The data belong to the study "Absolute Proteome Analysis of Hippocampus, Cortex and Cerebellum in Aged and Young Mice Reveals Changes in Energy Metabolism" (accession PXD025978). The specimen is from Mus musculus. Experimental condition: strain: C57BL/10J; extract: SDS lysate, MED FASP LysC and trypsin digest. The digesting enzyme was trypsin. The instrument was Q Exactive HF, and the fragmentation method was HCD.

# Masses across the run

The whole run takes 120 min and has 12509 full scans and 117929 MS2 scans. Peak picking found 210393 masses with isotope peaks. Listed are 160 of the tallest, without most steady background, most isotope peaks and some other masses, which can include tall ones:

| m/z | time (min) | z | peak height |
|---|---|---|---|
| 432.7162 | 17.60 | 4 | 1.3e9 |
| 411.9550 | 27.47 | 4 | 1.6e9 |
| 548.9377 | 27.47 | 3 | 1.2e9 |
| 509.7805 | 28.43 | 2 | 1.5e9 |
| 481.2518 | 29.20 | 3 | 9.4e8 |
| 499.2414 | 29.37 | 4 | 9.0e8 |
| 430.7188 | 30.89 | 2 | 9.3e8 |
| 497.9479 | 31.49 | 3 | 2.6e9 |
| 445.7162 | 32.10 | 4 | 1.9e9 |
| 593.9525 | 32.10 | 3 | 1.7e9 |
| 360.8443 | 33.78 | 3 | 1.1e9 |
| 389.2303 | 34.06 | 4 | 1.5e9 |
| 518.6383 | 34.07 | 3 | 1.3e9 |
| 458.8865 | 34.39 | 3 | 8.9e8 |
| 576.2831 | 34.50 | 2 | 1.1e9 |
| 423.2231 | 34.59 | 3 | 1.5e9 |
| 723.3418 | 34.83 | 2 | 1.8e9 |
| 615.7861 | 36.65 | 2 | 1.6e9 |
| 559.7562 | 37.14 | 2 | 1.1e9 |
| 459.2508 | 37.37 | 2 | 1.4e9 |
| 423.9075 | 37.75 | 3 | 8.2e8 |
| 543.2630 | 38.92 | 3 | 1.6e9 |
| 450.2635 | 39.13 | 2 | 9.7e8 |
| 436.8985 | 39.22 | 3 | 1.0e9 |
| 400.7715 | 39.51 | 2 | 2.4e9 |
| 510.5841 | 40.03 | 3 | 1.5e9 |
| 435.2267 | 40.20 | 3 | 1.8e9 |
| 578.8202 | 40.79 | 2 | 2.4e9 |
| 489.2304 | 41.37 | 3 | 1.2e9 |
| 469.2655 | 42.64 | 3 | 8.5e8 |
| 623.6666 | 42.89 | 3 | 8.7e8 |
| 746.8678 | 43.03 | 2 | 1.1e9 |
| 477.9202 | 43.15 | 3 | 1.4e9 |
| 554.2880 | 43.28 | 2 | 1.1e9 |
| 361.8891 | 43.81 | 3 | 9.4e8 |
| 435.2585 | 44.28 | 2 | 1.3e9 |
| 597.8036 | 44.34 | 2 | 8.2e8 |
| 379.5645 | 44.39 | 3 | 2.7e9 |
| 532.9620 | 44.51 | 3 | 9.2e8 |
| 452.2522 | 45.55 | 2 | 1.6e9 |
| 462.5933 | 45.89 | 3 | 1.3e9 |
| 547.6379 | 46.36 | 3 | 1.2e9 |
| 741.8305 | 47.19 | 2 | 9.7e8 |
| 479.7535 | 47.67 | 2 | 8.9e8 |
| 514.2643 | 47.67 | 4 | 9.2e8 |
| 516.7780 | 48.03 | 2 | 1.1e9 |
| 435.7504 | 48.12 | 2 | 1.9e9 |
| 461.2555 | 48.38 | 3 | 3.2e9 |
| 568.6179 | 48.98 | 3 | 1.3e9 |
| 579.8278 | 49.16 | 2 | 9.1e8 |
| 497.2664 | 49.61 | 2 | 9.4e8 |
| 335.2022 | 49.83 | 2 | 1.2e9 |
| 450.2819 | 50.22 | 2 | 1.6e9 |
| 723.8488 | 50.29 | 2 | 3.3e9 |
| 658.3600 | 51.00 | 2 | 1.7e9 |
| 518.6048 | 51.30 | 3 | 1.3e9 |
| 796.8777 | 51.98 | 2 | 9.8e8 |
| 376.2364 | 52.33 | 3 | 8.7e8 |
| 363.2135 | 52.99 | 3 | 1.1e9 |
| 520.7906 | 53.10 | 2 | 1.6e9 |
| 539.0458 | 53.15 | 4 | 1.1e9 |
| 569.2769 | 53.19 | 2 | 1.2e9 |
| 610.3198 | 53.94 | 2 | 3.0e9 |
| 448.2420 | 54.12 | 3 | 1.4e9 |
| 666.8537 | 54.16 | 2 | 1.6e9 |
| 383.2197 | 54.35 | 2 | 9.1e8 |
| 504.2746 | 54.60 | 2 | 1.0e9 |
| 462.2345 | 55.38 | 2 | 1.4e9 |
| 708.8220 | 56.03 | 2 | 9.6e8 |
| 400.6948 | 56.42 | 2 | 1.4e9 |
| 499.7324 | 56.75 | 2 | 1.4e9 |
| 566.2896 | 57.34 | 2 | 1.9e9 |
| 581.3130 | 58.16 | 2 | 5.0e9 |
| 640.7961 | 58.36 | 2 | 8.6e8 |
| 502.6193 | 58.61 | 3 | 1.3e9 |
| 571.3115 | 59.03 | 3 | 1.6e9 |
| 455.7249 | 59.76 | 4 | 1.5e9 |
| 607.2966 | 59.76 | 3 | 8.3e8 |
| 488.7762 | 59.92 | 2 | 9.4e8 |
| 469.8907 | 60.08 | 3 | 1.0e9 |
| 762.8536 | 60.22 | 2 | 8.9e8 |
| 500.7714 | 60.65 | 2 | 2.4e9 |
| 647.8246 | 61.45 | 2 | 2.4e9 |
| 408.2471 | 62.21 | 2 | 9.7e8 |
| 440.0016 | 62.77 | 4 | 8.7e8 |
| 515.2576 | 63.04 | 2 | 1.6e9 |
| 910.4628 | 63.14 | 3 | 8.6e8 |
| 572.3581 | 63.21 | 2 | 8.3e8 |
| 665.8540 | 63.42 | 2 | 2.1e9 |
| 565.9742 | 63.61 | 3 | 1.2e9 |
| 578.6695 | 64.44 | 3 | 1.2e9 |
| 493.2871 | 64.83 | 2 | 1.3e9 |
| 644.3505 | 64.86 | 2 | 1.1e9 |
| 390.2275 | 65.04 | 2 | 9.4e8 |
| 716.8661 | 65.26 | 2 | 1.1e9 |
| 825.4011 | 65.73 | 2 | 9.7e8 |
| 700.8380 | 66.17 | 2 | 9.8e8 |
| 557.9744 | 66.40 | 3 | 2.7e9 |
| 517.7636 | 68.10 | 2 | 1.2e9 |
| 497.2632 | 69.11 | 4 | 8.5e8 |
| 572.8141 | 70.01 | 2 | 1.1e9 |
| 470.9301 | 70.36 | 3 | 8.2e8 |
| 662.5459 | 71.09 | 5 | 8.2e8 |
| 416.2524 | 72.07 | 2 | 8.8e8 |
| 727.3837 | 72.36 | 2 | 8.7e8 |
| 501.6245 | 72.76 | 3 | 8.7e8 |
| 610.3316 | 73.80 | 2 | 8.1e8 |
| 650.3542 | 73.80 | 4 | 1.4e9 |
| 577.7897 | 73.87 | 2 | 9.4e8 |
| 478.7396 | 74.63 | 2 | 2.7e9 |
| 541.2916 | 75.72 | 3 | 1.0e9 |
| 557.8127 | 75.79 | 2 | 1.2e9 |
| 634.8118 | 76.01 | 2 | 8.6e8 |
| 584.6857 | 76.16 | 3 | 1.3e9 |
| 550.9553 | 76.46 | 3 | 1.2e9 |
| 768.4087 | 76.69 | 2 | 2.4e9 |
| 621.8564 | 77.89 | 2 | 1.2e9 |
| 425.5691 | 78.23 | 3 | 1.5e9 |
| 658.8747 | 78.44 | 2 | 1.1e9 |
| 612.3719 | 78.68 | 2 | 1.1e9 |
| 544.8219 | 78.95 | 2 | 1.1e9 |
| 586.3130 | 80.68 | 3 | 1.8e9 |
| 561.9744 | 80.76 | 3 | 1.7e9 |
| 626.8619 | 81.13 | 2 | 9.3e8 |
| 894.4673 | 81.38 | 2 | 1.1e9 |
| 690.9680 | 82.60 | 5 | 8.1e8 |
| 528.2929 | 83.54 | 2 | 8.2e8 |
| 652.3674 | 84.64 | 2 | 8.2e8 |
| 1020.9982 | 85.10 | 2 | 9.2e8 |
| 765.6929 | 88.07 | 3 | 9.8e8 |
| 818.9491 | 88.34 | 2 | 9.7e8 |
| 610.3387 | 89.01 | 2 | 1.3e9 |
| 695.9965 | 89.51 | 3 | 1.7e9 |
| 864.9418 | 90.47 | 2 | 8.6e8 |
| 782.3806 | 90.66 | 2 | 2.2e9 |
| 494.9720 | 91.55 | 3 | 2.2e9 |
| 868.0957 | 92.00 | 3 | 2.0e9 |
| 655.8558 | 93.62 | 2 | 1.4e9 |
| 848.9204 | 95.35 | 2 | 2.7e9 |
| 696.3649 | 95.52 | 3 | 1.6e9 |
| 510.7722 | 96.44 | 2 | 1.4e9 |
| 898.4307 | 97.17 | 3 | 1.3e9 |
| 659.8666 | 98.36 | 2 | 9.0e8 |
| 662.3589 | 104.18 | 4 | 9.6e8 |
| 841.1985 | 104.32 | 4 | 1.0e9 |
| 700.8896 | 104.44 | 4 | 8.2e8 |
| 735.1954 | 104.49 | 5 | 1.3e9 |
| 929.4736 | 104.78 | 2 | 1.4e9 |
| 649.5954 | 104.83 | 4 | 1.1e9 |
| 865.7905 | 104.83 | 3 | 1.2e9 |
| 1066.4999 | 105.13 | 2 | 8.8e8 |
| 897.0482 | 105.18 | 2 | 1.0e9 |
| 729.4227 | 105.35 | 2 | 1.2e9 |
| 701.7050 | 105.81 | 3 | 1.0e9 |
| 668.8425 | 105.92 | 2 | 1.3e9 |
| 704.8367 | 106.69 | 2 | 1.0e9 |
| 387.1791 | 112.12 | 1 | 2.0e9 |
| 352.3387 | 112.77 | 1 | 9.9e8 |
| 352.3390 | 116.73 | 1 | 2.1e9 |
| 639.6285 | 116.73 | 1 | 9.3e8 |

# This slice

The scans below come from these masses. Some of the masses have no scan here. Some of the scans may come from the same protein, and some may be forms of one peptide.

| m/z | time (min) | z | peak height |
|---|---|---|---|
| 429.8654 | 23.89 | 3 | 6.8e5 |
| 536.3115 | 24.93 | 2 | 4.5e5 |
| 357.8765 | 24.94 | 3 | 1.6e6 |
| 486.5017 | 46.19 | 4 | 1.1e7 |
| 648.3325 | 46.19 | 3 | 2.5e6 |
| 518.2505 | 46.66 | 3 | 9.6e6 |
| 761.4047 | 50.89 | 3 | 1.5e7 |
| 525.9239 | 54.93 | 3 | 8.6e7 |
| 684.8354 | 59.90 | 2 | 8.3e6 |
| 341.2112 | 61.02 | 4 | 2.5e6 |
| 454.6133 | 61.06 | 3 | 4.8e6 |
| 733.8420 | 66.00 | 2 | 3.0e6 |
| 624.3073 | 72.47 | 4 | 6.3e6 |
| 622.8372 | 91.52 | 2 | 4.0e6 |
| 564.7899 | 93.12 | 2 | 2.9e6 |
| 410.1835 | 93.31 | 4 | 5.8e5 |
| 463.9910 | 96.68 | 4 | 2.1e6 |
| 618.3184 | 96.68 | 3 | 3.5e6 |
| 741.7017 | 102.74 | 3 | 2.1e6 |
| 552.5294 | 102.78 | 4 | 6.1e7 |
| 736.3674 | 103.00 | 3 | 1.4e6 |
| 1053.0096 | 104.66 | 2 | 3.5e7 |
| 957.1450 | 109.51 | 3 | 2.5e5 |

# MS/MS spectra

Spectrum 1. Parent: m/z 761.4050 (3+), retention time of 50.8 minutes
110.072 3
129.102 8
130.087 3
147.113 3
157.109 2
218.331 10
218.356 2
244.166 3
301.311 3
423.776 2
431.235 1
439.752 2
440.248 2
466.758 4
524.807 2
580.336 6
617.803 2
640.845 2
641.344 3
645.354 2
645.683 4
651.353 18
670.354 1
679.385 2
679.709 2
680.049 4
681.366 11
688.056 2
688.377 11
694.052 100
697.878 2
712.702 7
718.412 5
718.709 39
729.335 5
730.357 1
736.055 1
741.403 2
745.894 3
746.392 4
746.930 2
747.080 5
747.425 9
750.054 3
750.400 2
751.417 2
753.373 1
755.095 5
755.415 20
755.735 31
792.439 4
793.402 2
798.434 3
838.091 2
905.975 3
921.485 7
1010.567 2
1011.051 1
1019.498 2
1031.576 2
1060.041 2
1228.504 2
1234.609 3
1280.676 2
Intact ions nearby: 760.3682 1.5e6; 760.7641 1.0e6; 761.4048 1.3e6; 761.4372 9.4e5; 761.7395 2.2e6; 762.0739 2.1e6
Plausible peptides: unknown

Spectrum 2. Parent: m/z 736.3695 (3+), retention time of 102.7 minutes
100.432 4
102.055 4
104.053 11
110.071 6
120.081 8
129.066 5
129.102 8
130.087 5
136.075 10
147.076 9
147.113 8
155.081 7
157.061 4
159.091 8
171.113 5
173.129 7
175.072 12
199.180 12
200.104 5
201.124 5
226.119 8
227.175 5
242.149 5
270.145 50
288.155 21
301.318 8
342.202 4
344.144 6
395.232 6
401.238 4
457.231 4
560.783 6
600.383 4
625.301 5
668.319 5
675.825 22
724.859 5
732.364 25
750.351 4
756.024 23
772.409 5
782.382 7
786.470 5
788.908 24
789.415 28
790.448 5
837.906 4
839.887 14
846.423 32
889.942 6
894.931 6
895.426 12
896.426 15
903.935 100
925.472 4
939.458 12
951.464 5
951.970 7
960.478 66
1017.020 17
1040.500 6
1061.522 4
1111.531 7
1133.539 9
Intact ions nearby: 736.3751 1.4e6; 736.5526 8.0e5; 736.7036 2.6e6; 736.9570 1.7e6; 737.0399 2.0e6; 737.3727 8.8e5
Plausible peptides:
  SSLLDDLLTESEDMAQRRK [very high, 99%]
Protein: Dynamin-1-like protein (Dnm1l, Q8K1M6)
Peaks accounted for: 147.113: y1; 395.232: y6++; 560.783: y9++; 625.301: y10++; 675.825: y11++; 732.364: y12++; 788.908: y13++; 846.423: y14++; 903.935: y15++; 960.478: y16++; 1017.020: y17++; 175.072: b2; 288.155: b3; 401.238: b4; 129.102: y1-H2O; 130.087: y1-NH3; 837.906: y14-NH3++; 894.931: y15-H2O++; 895.426: y15-NH3++; 951.464: y16-H2O++; 951.970: y16-NH3++; 157.061: b2-H2O; 270.145: b3-H2O; 147.076: a2; 173.129: SL-CO internal; 199.180: LL-CO internal; 200.104: AQ internal; 201.124: SL internal; 227.175: LL internal; 342.202: LLD internal; 344.144: LDD internal; 457.231: LLDD internal; 102.055: immonium E; 104.053: immonium M; 789.415: y13++ isotope

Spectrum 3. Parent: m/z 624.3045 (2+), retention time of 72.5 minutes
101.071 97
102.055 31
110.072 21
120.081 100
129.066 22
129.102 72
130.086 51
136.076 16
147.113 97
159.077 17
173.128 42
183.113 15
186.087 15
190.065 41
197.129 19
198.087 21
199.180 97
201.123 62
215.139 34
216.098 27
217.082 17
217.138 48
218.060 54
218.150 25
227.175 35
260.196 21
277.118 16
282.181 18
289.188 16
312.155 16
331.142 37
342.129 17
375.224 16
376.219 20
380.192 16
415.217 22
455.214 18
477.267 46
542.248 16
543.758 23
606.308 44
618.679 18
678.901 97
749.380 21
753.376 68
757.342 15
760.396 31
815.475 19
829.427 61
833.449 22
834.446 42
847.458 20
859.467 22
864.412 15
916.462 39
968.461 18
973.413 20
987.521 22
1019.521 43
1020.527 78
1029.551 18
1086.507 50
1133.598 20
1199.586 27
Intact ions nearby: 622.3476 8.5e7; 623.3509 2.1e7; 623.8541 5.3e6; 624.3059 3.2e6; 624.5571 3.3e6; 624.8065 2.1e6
Plausible peptides:
  NCLSPEDIIDK picked at isotope +1 [very high, 98%]
Protein: Trafficking protein particle complex subunit 9 (Trappc9, Q3U0M1)
Peaks accounted for: 147.113: y1; 375.224: y3; 829.427: y7; 415.217: y7++; 916.462: y8; 1029.551: y9; 218.060: b2; 331.142: b3; 129.102: y1-H2O; 130.086: y1-NH3; 190.065: a2; 102.055: immonium E

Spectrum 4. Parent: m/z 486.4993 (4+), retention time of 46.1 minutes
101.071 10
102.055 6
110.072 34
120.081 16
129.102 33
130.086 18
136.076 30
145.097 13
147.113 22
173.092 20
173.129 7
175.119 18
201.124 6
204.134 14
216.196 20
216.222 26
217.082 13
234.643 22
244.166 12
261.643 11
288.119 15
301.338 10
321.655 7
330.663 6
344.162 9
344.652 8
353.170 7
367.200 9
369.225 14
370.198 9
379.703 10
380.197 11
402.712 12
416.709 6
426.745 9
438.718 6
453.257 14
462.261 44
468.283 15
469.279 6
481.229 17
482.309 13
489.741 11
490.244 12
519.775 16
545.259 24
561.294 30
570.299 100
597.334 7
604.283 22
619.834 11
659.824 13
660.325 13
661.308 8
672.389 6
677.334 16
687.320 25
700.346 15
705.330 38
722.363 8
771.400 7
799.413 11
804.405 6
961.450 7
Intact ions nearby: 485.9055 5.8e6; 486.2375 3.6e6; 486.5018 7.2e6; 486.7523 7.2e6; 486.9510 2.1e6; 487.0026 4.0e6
Plausible peptides:
  ERGFNTVTDAIGVDHRR [very high, 99%]
Protein: Dihydroorotate dehydrogenase (quinone), mitochondrial (Dhodh, O35435)
Peaks accounted for: 175.119: y1; 468.283: y3; 234.643: y3++; 370.198: y6++; 426.745: y7++; 462.261: y8++; 519.775: y9++; 570.299: y10++; 619.834: y11++; 490.244: b4; 604.283: b5; 705.330: b6; 353.170: b6++; 804.405: b7; 722.363: y6-NH3; 453.257: y8-H2O++; 561.294: y10-H2O++; 687.320: b6-H2O; 344.162: b6-H2O++; 344.652: b6-NH3++; 102.055: a1; 677.334: a6; 173.129: TV-CO internal; 201.124: TV internal; 217.082: TD internal; 288.119: TDA internal; 110.072: immonium H; 120.081: immonium F
Further peaks fit a co-eluting peptide: TAVCDIPPR, charge 2, m/z 486.25; its peaks: 173.092: b2; 369.225: y3; 482.309: y4; 597.334: y5; 700.346: y6; 799.413: y7

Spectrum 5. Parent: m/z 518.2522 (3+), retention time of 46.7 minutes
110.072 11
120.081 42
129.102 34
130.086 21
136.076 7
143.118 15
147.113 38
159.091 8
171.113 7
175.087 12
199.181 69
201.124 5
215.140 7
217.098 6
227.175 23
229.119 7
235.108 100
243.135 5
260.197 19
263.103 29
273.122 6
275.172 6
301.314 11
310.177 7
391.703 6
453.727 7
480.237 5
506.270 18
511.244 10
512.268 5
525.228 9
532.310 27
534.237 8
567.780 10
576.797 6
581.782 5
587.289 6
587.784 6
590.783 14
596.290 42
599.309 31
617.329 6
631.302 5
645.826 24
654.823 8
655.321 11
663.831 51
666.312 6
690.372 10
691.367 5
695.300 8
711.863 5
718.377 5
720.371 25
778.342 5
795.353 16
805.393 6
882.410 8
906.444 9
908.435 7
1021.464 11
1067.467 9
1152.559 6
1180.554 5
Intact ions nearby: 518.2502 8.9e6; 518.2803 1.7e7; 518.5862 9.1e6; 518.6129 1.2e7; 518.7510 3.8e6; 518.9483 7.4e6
Plausible peptides:
  DFVGLDTDSRHYK [very high, 99%]
Protein: Trafficking protein particle complex subunit 9 (Trappc9, Q3U0M1)
Peaks accounted for: 147.113: y1; 310.177: y2; 690.372: y5; 805.393: y6; 906.444: y7; 453.727: y7++; 1021.464: y8; 511.244: y8++; 567.780: y9++; 596.290: y10++; 645.826: y11++; 263.103: b2; 129.102: y1-H2O; 130.086: y1-NH3; 587.289: y10-H2O++; 587.784: y10-NH3++; 695.300: b12-NH3++; 235.108: a2; 143.118: GL-CO internal; 171.113: GL internal; 201.124: LD-CO internal; 229.119: LD internal; 110.072: immonium H; 120.081: immonium F; 136.076: immonium Y

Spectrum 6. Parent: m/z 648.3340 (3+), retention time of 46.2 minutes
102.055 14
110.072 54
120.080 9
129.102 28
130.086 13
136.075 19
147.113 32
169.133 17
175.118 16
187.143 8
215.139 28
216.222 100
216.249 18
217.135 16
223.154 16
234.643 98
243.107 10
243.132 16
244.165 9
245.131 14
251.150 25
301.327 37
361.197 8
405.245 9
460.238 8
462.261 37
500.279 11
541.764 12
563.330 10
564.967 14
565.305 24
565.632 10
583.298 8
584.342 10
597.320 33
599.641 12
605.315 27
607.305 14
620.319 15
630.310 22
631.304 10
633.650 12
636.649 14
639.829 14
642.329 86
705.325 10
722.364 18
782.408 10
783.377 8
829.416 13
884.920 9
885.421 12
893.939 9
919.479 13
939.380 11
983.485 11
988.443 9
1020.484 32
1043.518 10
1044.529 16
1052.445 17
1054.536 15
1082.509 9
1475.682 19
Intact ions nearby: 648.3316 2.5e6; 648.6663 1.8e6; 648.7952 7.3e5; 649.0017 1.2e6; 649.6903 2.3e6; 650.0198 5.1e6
The same neutral mass as scan 4, at another charge and at about the same time. Recurring here: that scan's b6, y1, y3++ and y8++.
Plausible peptides:
  ERGFNTVTDAIGVDHRR [high, 90%]
Protein: Dihydroorotate dehydrogenase (quinone), mitochondrial (Dhodh, O35435)
Peaks accounted for: 175.118: y1; 234.643: y3++; 583.298: y4; 462.261: y8++; 829.416: y15++; 605.315: y16+++; 705.325: b6; 1020.484: b9; 631.304: b12++; 1475.682: b14; 884.920: b16++; 565.305: y4-H2O; 722.364: y6-NH3; 361.197: y6-H2O++; 102.055: a1; 642.329: p-H2O+++; 110.072: immonium H; 120.080: immonium F; 885.421: b16++ isotope

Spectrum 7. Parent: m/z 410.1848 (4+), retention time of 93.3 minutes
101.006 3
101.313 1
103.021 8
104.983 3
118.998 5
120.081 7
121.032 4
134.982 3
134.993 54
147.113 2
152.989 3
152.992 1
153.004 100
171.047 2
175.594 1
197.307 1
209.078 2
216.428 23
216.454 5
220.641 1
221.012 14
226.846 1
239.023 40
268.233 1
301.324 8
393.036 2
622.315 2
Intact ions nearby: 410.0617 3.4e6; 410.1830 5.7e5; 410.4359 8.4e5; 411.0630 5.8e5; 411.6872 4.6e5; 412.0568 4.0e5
Plausible peptides: no confident match

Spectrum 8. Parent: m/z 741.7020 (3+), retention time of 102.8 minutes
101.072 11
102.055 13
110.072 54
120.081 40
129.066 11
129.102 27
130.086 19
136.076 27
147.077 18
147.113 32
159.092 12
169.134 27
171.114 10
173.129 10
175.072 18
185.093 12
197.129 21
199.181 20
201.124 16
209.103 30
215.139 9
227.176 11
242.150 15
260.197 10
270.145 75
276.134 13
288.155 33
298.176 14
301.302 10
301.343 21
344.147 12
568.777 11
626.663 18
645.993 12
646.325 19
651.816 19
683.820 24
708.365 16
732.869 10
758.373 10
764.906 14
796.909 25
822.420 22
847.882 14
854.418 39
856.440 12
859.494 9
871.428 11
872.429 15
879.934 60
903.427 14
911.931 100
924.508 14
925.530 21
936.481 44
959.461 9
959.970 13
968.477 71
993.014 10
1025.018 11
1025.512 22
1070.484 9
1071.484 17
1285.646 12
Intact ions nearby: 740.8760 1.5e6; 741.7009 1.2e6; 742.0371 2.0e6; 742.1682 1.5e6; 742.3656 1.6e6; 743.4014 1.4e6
Compared with scan 2, the neutral mass is about 16.00 Da heavier. Recurring here: that scan's b2, b3 and y1. Shifted by that mass, divided by the ion's charge: scan 2's y9++ to 568.777, y11++ to 683.820, y13++ to 796.909, y14++ to 854.418, y15++ to 911.931.
Plausible peptides:
  SSLLDDLLTESEDM[Oxidation]AQRRK [high, 90%]
Protein: Dynamin-1-like protein (Dnm1l, Q8K1M6)
Peaks accounted for: 147.113: y1; 568.777: y9++; 683.820: y11++; 796.909: y13++; 854.418: y14++; 911.931: y15++; 968.477: y16++; 1025.018: y17++; 175.072: b2; 288.155: b3; 129.102: y1-H2O; 130.086: y1-NH3; 764.906: y13-CH4SO++; 822.420: y14-CH4SO++; 879.934: y15-CH4SO++; 903.427: y15-NH3++; 936.481: y16-CH4SO++; 959.461: y16-H2O++; 959.970: y16-NH3++; 993.014: y17-CH4SO++; 270.145: b3-H2O; 147.077: a2; 344.147: LDD internal; 101.072: immonium Q; 102.055: immonium E; 1025.512: y17++ isotope

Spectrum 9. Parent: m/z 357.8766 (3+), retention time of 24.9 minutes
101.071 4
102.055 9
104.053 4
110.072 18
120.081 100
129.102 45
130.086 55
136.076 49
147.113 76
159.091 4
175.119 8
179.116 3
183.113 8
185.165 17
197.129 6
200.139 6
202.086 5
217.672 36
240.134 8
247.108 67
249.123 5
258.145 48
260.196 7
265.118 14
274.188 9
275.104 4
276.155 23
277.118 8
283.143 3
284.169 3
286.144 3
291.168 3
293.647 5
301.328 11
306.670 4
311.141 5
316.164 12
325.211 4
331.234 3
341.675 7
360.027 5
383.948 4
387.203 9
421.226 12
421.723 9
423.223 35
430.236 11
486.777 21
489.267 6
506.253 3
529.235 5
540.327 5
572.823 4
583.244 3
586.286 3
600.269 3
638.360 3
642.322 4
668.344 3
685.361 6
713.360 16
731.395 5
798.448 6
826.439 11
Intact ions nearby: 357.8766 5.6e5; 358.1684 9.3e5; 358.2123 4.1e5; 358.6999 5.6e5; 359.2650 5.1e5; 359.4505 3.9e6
Plausible peptides:
  VLQERDALK [very high, 99%]
Protein: Dihydroorotate dehydrogenase (quinone), mitochondrial (Dhodh, O35435)
Peaks accounted for: 147.113: y1; 260.196: y2; 331.234: y3; 430.236: y7++; 486.777: y8++; 129.102: y1-H2O; 130.086: y1-NH3; 421.226: y7-H2O++; 421.723: y7-NH3++; 185.165: a2; 529.235: QERD internal; 101.071: immonium Q; 102.055: immonium E

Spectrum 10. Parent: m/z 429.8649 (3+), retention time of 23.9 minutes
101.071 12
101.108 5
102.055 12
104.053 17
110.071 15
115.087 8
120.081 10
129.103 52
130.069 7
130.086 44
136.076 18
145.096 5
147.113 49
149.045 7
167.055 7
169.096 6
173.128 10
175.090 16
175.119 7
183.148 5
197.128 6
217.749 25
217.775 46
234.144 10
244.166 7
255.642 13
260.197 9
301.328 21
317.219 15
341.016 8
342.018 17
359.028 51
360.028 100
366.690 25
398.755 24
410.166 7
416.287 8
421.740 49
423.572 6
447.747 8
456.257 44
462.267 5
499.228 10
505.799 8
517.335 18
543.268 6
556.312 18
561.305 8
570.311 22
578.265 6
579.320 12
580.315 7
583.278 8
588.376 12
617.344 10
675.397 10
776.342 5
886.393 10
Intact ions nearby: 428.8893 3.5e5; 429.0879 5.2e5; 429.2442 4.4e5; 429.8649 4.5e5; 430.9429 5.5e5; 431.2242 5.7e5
Plausible peptides: unidentified

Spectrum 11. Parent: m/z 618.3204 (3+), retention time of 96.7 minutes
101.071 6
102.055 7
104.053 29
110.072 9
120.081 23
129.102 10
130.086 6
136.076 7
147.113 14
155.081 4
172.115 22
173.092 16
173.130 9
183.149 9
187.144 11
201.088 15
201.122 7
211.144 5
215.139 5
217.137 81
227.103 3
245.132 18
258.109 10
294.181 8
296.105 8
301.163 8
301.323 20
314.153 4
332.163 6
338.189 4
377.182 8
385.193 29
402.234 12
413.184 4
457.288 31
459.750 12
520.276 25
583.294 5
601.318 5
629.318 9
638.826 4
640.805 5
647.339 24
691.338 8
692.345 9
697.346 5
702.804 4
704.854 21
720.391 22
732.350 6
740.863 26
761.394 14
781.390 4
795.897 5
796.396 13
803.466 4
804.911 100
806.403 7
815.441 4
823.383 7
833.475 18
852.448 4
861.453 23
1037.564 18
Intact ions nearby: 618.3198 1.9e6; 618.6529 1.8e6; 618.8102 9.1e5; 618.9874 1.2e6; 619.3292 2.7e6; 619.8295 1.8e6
Plausible peptides:
  MLSLDFLDDVRRMNK [very high, 99%]
Protein: Signal peptidase complex catalytic subunit SEC11A (Sec11a, Q9R0P6)
Peaks accounted for: 147.113: y1; 803.466: y6; 402.234: y6++; 459.750: y7++; 647.339: y10++; 704.854: y11++; 761.394: y12++; 804.911: y13++; 861.453: y14++; 245.132: b2; 332.163: b3; 129.102: y1-H2O; 130.086: y1-NH3; 638.826: y10-NH3++; 796.396: y13-NH3++; 852.448: y14-H2O++; 314.153: b3-H2O; 217.137: a2; 173.130: LS-CO internal; 201.122: LS internal; 104.053: immonium M; 120.081: immonium F

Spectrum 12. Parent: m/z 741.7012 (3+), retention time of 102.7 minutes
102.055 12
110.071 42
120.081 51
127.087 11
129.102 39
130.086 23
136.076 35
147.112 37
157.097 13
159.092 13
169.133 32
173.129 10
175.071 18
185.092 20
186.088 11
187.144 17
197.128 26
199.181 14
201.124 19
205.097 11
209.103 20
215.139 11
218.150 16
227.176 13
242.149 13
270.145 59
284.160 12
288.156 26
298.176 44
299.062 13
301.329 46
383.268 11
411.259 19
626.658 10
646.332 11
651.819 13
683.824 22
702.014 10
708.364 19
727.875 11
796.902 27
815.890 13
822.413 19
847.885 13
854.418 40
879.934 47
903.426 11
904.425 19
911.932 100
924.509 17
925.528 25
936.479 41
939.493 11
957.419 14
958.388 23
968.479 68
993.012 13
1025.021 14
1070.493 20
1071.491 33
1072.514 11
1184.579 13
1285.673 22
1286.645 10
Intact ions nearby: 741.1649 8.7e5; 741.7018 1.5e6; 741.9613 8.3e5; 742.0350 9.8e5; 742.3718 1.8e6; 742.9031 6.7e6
The same precursor as scan 8 and at about the same time. Recurring here: scan 8's b3, y1, y11++, y13++, y14++, y15++, y16++ and y17++.
Plausible peptides:
  SSLLDDLLTESEDM[Oxidation]AQRRK [high, 90%]
Protein: Dynamin-1-like protein (Dnm1l, Q8K1M6)
Peaks accounted for: 147.112: y1; 683.824: y11++; 796.902: y13++; 854.418: y14++; 911.932: y15++; 968.479: y16++; 1025.021: y17++; 175.071: b2; 288.156: b3; 129.102: y1-H2O; 130.086: y1-NH3; 651.819: y11-CH4SO++; 879.934: y15-CH4SO++; 903.426: y15-NH3++; 936.479: y16-CH4SO++; 270.145: b3-H2O; 102.055: immonium E

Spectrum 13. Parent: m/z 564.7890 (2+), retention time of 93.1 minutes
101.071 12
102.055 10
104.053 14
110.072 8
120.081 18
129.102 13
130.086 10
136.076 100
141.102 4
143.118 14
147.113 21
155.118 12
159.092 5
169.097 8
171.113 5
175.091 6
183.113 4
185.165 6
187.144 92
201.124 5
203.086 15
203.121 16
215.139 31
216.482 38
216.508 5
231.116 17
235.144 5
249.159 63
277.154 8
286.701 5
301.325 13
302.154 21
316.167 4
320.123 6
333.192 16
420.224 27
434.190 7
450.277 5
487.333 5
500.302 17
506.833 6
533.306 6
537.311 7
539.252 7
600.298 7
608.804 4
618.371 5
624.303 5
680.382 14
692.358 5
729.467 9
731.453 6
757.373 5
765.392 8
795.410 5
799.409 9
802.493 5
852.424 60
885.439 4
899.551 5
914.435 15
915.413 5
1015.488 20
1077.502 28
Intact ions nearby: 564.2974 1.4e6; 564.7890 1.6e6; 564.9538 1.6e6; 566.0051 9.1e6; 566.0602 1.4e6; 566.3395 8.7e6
Plausible peptides:
  LYGDFLSWK [very high, 99%]
Protein: Trafficking protein particle complex subunit 9 (Trappc9, Q3U0M1)
Peaks accounted for: 147.113: y1; 333.192: y2; 420.224: y3; 533.306: y4; 680.382: y5; 795.410: y6; 852.424: y7; 1015.488: y8; 277.154: b2; 129.102: y1-H2O; 130.086: y1-NH3; 316.167: b3-H2O; 249.159: a2; 320.123: GDF internal; 120.081: immonium F; 136.076: immonium Y; 159.092: immonium W
Further peaks fit a co-eluting peptide: TLVMAVYDFDRFSK, charge 3, m/z 564.62; its peaks: 215.139: b2; 537.311: y4; 799.409: y6; 914.435: y7; 1077.502: y8

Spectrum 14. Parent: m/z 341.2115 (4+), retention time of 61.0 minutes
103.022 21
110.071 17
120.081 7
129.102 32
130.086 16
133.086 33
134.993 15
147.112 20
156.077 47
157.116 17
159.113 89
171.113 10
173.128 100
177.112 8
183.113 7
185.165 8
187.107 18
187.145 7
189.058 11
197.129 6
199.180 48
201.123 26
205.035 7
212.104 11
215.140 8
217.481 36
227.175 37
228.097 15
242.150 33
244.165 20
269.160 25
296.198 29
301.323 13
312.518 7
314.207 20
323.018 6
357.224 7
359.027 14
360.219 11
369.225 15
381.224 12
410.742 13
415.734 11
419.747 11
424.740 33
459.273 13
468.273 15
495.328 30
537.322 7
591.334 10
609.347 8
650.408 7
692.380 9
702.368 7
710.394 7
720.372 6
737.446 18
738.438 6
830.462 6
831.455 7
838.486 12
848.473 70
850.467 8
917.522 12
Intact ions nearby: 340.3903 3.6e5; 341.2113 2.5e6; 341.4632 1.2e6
Plausible peptides:
  LLSLPTSLRPHK [very high, 99%]
Protein: Trafficking protein particle complex subunit 9 (Trappc9, Q3U0M1)
Peaks accounted for: 147.112: y1; 381.224: y3; 537.322: y4; 650.408: y5; 737.446: y6; 369.225: y6++; 838.486: y7; 419.747: y7++; 468.273: y8++; 312.518: y8+++; 227.175: b2; 314.207: b3; 129.102: y1-H2O; 130.086: y1-NH3; 360.219: y6-H2O++; 410.742: y7-H2O++; 917.522: y8-H2O; 459.273: y8-H2O++; 296.198: b3-H2O; 199.180: a2; 357.224: SLR internal; 110.071: immonium H

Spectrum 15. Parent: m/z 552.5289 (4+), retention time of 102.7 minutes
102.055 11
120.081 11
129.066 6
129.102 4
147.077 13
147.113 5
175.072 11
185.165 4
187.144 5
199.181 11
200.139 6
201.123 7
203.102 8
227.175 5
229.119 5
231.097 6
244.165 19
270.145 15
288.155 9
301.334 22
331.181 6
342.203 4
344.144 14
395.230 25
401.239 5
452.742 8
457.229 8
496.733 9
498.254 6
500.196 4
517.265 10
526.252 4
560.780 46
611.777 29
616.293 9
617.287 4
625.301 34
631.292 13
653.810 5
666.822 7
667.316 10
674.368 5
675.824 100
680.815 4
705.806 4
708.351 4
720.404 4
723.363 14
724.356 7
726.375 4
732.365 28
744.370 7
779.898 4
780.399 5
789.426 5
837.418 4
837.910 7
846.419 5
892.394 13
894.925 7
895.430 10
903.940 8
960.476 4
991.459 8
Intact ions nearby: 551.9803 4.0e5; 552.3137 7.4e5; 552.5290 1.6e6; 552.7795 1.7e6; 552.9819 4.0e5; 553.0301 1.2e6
The same neutral mass as scan 2, in a different charge state and at about the same time. The peaks in common include scan 2's y6++, y9++, y10++, y11++, y12++, y14++, y15++ and y16++.
Plausible peptides:
  SSLLDDLLTESEDMAQRRK [very high, 99%]
Protein: Dynamin-1-like protein (Dnm1l, Q8K1M6)
Peaks accounted for: 147.113: y1; 395.230: y6++; 452.742: y7++; 517.265: y8++; 560.780: y9++; 625.301: y10++; 675.824: y11++; 732.365: y12++; 846.419: y14++; 903.940: y15++; 960.476: y16++; 175.072: b2; 288.155: b3; 401.239: b4; 631.292: b6; 744.370: b7; 129.102: y1-H2O; 616.293: y10-H2O++; 666.822: y11-H2O++; 667.316: y11-NH3++; 723.363: y12-H2O++; 779.898: y13-H2O++; 780.399: y13-NH3++; 837.418: y14-H2O++; 837.910: y14-NH3++; 894.925: y15-H2O++; 895.430: y15-NH3++; 270.145: b3-H2O; 498.254: b5-H2O; 147.077: a2; 199.181: LL-CO internal; 201.123: SL internal; 203.102: TE-CO internal; 227.175: LL internal; 229.119: LD internal; 231.097: TE internal; 342.203: LLD internal; 344.144: LDD internal; 457.229: LLDD internal; 102.055: immonium E

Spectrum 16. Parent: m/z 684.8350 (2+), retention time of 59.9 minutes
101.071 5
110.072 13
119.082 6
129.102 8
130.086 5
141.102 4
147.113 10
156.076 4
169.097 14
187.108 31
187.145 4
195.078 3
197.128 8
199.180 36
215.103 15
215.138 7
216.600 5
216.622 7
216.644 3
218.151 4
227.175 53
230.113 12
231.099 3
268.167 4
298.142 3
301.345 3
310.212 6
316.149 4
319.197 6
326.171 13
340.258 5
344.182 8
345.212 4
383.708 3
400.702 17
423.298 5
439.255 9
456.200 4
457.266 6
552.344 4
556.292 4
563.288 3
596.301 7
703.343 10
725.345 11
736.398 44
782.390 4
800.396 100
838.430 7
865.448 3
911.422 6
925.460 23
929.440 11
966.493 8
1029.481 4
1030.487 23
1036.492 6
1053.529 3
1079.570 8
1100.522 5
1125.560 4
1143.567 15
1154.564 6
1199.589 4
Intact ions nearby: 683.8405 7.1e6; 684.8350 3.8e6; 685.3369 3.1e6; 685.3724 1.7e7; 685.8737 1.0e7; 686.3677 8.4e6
Plausible peptides:
  DVTQSLENYTAK [very high, 99%]
Protein: Trafficking protein particle complex subunit 9 (Trappc9, Q3U0M1)
Peaks accounted for: 147.113: y1; 218.151: y2; 319.197: y3; 596.301: y5; 725.345: y6; 838.430: y7; 925.460: y8; 1053.529: y9; 1154.564: y10; 215.103: b2; 316.149: b3; 129.102: y1-H2O; 130.086: y1-NH3; 1036.492: y9-NH3; 298.142: b3-H2O; 187.108: a2; 101.071: immonium Q

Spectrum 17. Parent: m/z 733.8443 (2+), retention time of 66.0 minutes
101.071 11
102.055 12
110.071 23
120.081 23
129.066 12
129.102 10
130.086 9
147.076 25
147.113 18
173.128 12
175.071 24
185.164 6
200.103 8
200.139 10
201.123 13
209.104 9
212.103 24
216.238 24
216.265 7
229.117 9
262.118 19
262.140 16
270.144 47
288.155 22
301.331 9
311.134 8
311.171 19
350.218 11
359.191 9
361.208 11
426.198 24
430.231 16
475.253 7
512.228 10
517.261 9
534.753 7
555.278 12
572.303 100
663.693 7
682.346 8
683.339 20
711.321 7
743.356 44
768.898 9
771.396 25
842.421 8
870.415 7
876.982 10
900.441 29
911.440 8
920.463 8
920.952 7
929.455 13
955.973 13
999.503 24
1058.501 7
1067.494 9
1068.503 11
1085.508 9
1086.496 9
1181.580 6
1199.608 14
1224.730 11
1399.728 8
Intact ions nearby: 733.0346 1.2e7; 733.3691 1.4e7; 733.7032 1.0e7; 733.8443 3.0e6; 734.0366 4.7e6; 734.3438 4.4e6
Plausible peptides:
  FNFESVPESPGEK [very high, 99%]
Protein: Trafficking protein particle complex subunit 9 (Trappc9, Q3U0M1)
Peaks accounted for: 147.113: y1; 430.231: y4; 517.261: y5; 743.356: y7; 842.421: y8; 929.455: y9; 1058.501: y10; 262.118: b2; 129.102: y1-H2O; 130.086: y1-NH3; 911.440: y9-H2O; 102.055: immonium E; 120.081: immonium F
Further peaks fit a co-eluting peptide: SSLATMAHAQSLVEAQPNVDK, charge 3, m/z 733.04; its peaks: 175.071: b2; 262.140: y2; 288.155: b3; 359.191: b4; 361.208: y3; 475.253: y4; 572.303: y5; 771.396: y7; 870.415: b9; 900.441: y8; 999.503: y9; 1085.508: b11

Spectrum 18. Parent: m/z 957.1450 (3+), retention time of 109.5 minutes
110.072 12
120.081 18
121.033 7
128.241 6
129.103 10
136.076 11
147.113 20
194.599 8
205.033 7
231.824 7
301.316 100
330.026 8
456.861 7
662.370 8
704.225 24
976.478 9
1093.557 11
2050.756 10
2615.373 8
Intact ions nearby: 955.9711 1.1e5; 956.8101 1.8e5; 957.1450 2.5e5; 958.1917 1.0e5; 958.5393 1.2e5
Plausible peptides: no confident match

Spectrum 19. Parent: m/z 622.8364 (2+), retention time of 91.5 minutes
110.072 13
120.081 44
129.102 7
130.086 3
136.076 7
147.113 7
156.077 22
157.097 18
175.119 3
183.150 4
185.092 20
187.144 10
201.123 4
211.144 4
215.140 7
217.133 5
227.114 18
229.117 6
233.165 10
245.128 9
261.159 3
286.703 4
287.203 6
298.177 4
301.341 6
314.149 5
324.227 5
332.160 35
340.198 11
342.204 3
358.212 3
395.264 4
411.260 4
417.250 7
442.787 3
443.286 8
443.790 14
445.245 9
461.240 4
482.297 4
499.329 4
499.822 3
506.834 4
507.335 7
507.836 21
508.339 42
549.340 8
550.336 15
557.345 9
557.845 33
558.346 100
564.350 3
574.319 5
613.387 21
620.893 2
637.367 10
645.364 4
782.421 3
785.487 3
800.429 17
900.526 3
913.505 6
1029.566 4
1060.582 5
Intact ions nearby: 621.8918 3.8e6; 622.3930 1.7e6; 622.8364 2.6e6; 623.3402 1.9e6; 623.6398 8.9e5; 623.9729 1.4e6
Plausible peptides:
  SPFIYSPIIAH [very high, 99%]
Protein: Trafficking protein particle complex subunit 9 (Trappc9, Q3U0M1)
Peaks accounted for: 156.077: y1; 227.114: y2; 340.198: y3; 550.336: y5; 637.367: y6; 800.429: y7; 913.505: y8; 1060.582: y9; 185.092: b2; 332.160: b3; 445.245: b4; 782.421: y7-H2O; 314.149: b3-H2O; 157.097: a2; 417.250: a4; 298.177: SPI internal; 324.227: PII internal; 358.212: PFI internal; 395.264: PIIA internal; 411.260: SPII internal; 461.240: IYSP internal; 110.072: immonium H; 120.081: immonium F; 136.076: immonium Y

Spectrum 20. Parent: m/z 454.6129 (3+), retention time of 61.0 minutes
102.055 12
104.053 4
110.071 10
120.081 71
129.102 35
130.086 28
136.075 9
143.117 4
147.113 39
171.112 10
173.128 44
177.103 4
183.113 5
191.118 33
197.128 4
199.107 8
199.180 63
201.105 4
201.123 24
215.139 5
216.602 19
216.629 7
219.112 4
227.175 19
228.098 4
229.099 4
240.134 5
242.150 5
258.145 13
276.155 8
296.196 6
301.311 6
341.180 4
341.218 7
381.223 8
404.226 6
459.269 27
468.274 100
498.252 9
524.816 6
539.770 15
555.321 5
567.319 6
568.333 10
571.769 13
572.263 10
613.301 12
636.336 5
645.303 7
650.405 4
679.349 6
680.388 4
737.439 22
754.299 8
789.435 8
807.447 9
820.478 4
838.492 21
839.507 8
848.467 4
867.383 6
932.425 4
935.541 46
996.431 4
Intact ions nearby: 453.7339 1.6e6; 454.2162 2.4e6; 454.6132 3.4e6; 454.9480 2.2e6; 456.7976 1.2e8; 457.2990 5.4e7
The same neutral mass as scan 14, at another charge and at about the same time. Shared peaks include that scan's b2, y1, y3, y5, y6, y7 and y8++.
Plausible peptides:
  LLSLPTSLRPHK [very high, 99%]
Protein: Trafficking protein particle complex subunit 9 (Trappc9, Q3U0M1)
Peaks accounted for: 147.113: y1; 381.223: y3; 191.118: y3++; 650.405: y5; 737.439: y6; 838.492: y7; 935.541: y8; 468.274: y8++; 524.816: y9++; 568.333: y10++; 227.175: b2; 129.102: y1-H2O; 130.086: y1-NH3; 820.478: y7-H2O; 459.269: y8-H2O++; 296.196: b3-H2O; 199.180: a2; 171.112: PT-CO internal; 173.128: LS-CO internal; 183.113: LS-H2O internal; 199.107: PT internal; 201.123: LS internal; 555.321: PTSLR internal; 110.071: immonium H

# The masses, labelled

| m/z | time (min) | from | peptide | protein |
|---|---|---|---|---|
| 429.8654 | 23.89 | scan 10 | unknown | - |
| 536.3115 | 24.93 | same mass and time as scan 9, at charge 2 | VLQERDALK | Dhodh |
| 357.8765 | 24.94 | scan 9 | VLQERDALK | Dhodh |
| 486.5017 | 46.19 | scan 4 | ERGFNTVTDAIGVDHRR | Dhodh |
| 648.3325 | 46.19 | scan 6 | ERGFNTVTDAIGVDHRR | Dhodh |
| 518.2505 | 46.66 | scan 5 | DFVGLDTDSRHYK | Trappc9 |
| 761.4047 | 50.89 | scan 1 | unknown | - |
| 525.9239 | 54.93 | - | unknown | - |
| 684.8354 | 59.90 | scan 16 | DVTQSLENYTAK | Trappc9 |
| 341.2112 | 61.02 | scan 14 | LLSLPTSLRPHK | Trappc9 |
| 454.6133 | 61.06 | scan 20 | LLSLPTSLRPHK | Trappc9 |
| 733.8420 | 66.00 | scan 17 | FNFESVPESPGEK | Trappc9 |
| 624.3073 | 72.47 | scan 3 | NCLSPEDIIDK picked at isotope +1 | Trappc9 |
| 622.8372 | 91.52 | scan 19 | SPFIYSPIIAH | Trappc9 |
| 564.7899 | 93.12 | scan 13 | LYGDFLSWK | Trappc9 |
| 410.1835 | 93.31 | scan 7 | unknown | - |
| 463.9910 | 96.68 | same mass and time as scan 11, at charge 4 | MLSLDFLDDVRRMNK | Sec11a |
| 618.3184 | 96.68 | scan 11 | MLSLDFLDDVRRMNK | Sec11a |
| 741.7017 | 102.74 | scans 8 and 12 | SSLLDDLLTESEDM[Oxidation]AQRRK | Dnm1l |
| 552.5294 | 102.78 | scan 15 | SSLLDDLLTESEDMAQRRK | Dnm1l |
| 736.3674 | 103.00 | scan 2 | SSLLDDLLTESEDMAQRRK | Dnm1l |
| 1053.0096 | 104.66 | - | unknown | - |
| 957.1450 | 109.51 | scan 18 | unknown | - |

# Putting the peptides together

- Scans 3, 5, 13, 14, 16, 17, 19 and 20: 7 peptides of Trafficking protein particle complex subunit 9 (Trappc9, Q3U0M1). These scans cover residues 186-198, 316-326, 502-513, 545-556, 569-579, 762-770 and 945-957 of its 1148 residues.
- Scans 4, 6 and 9: 2 peptides of Dihydroorotate dehydrogenase (quinone), mitochondrial (Dhodh, O35435). These scans cover residues 236-244 and 379-395 of its 395 residues.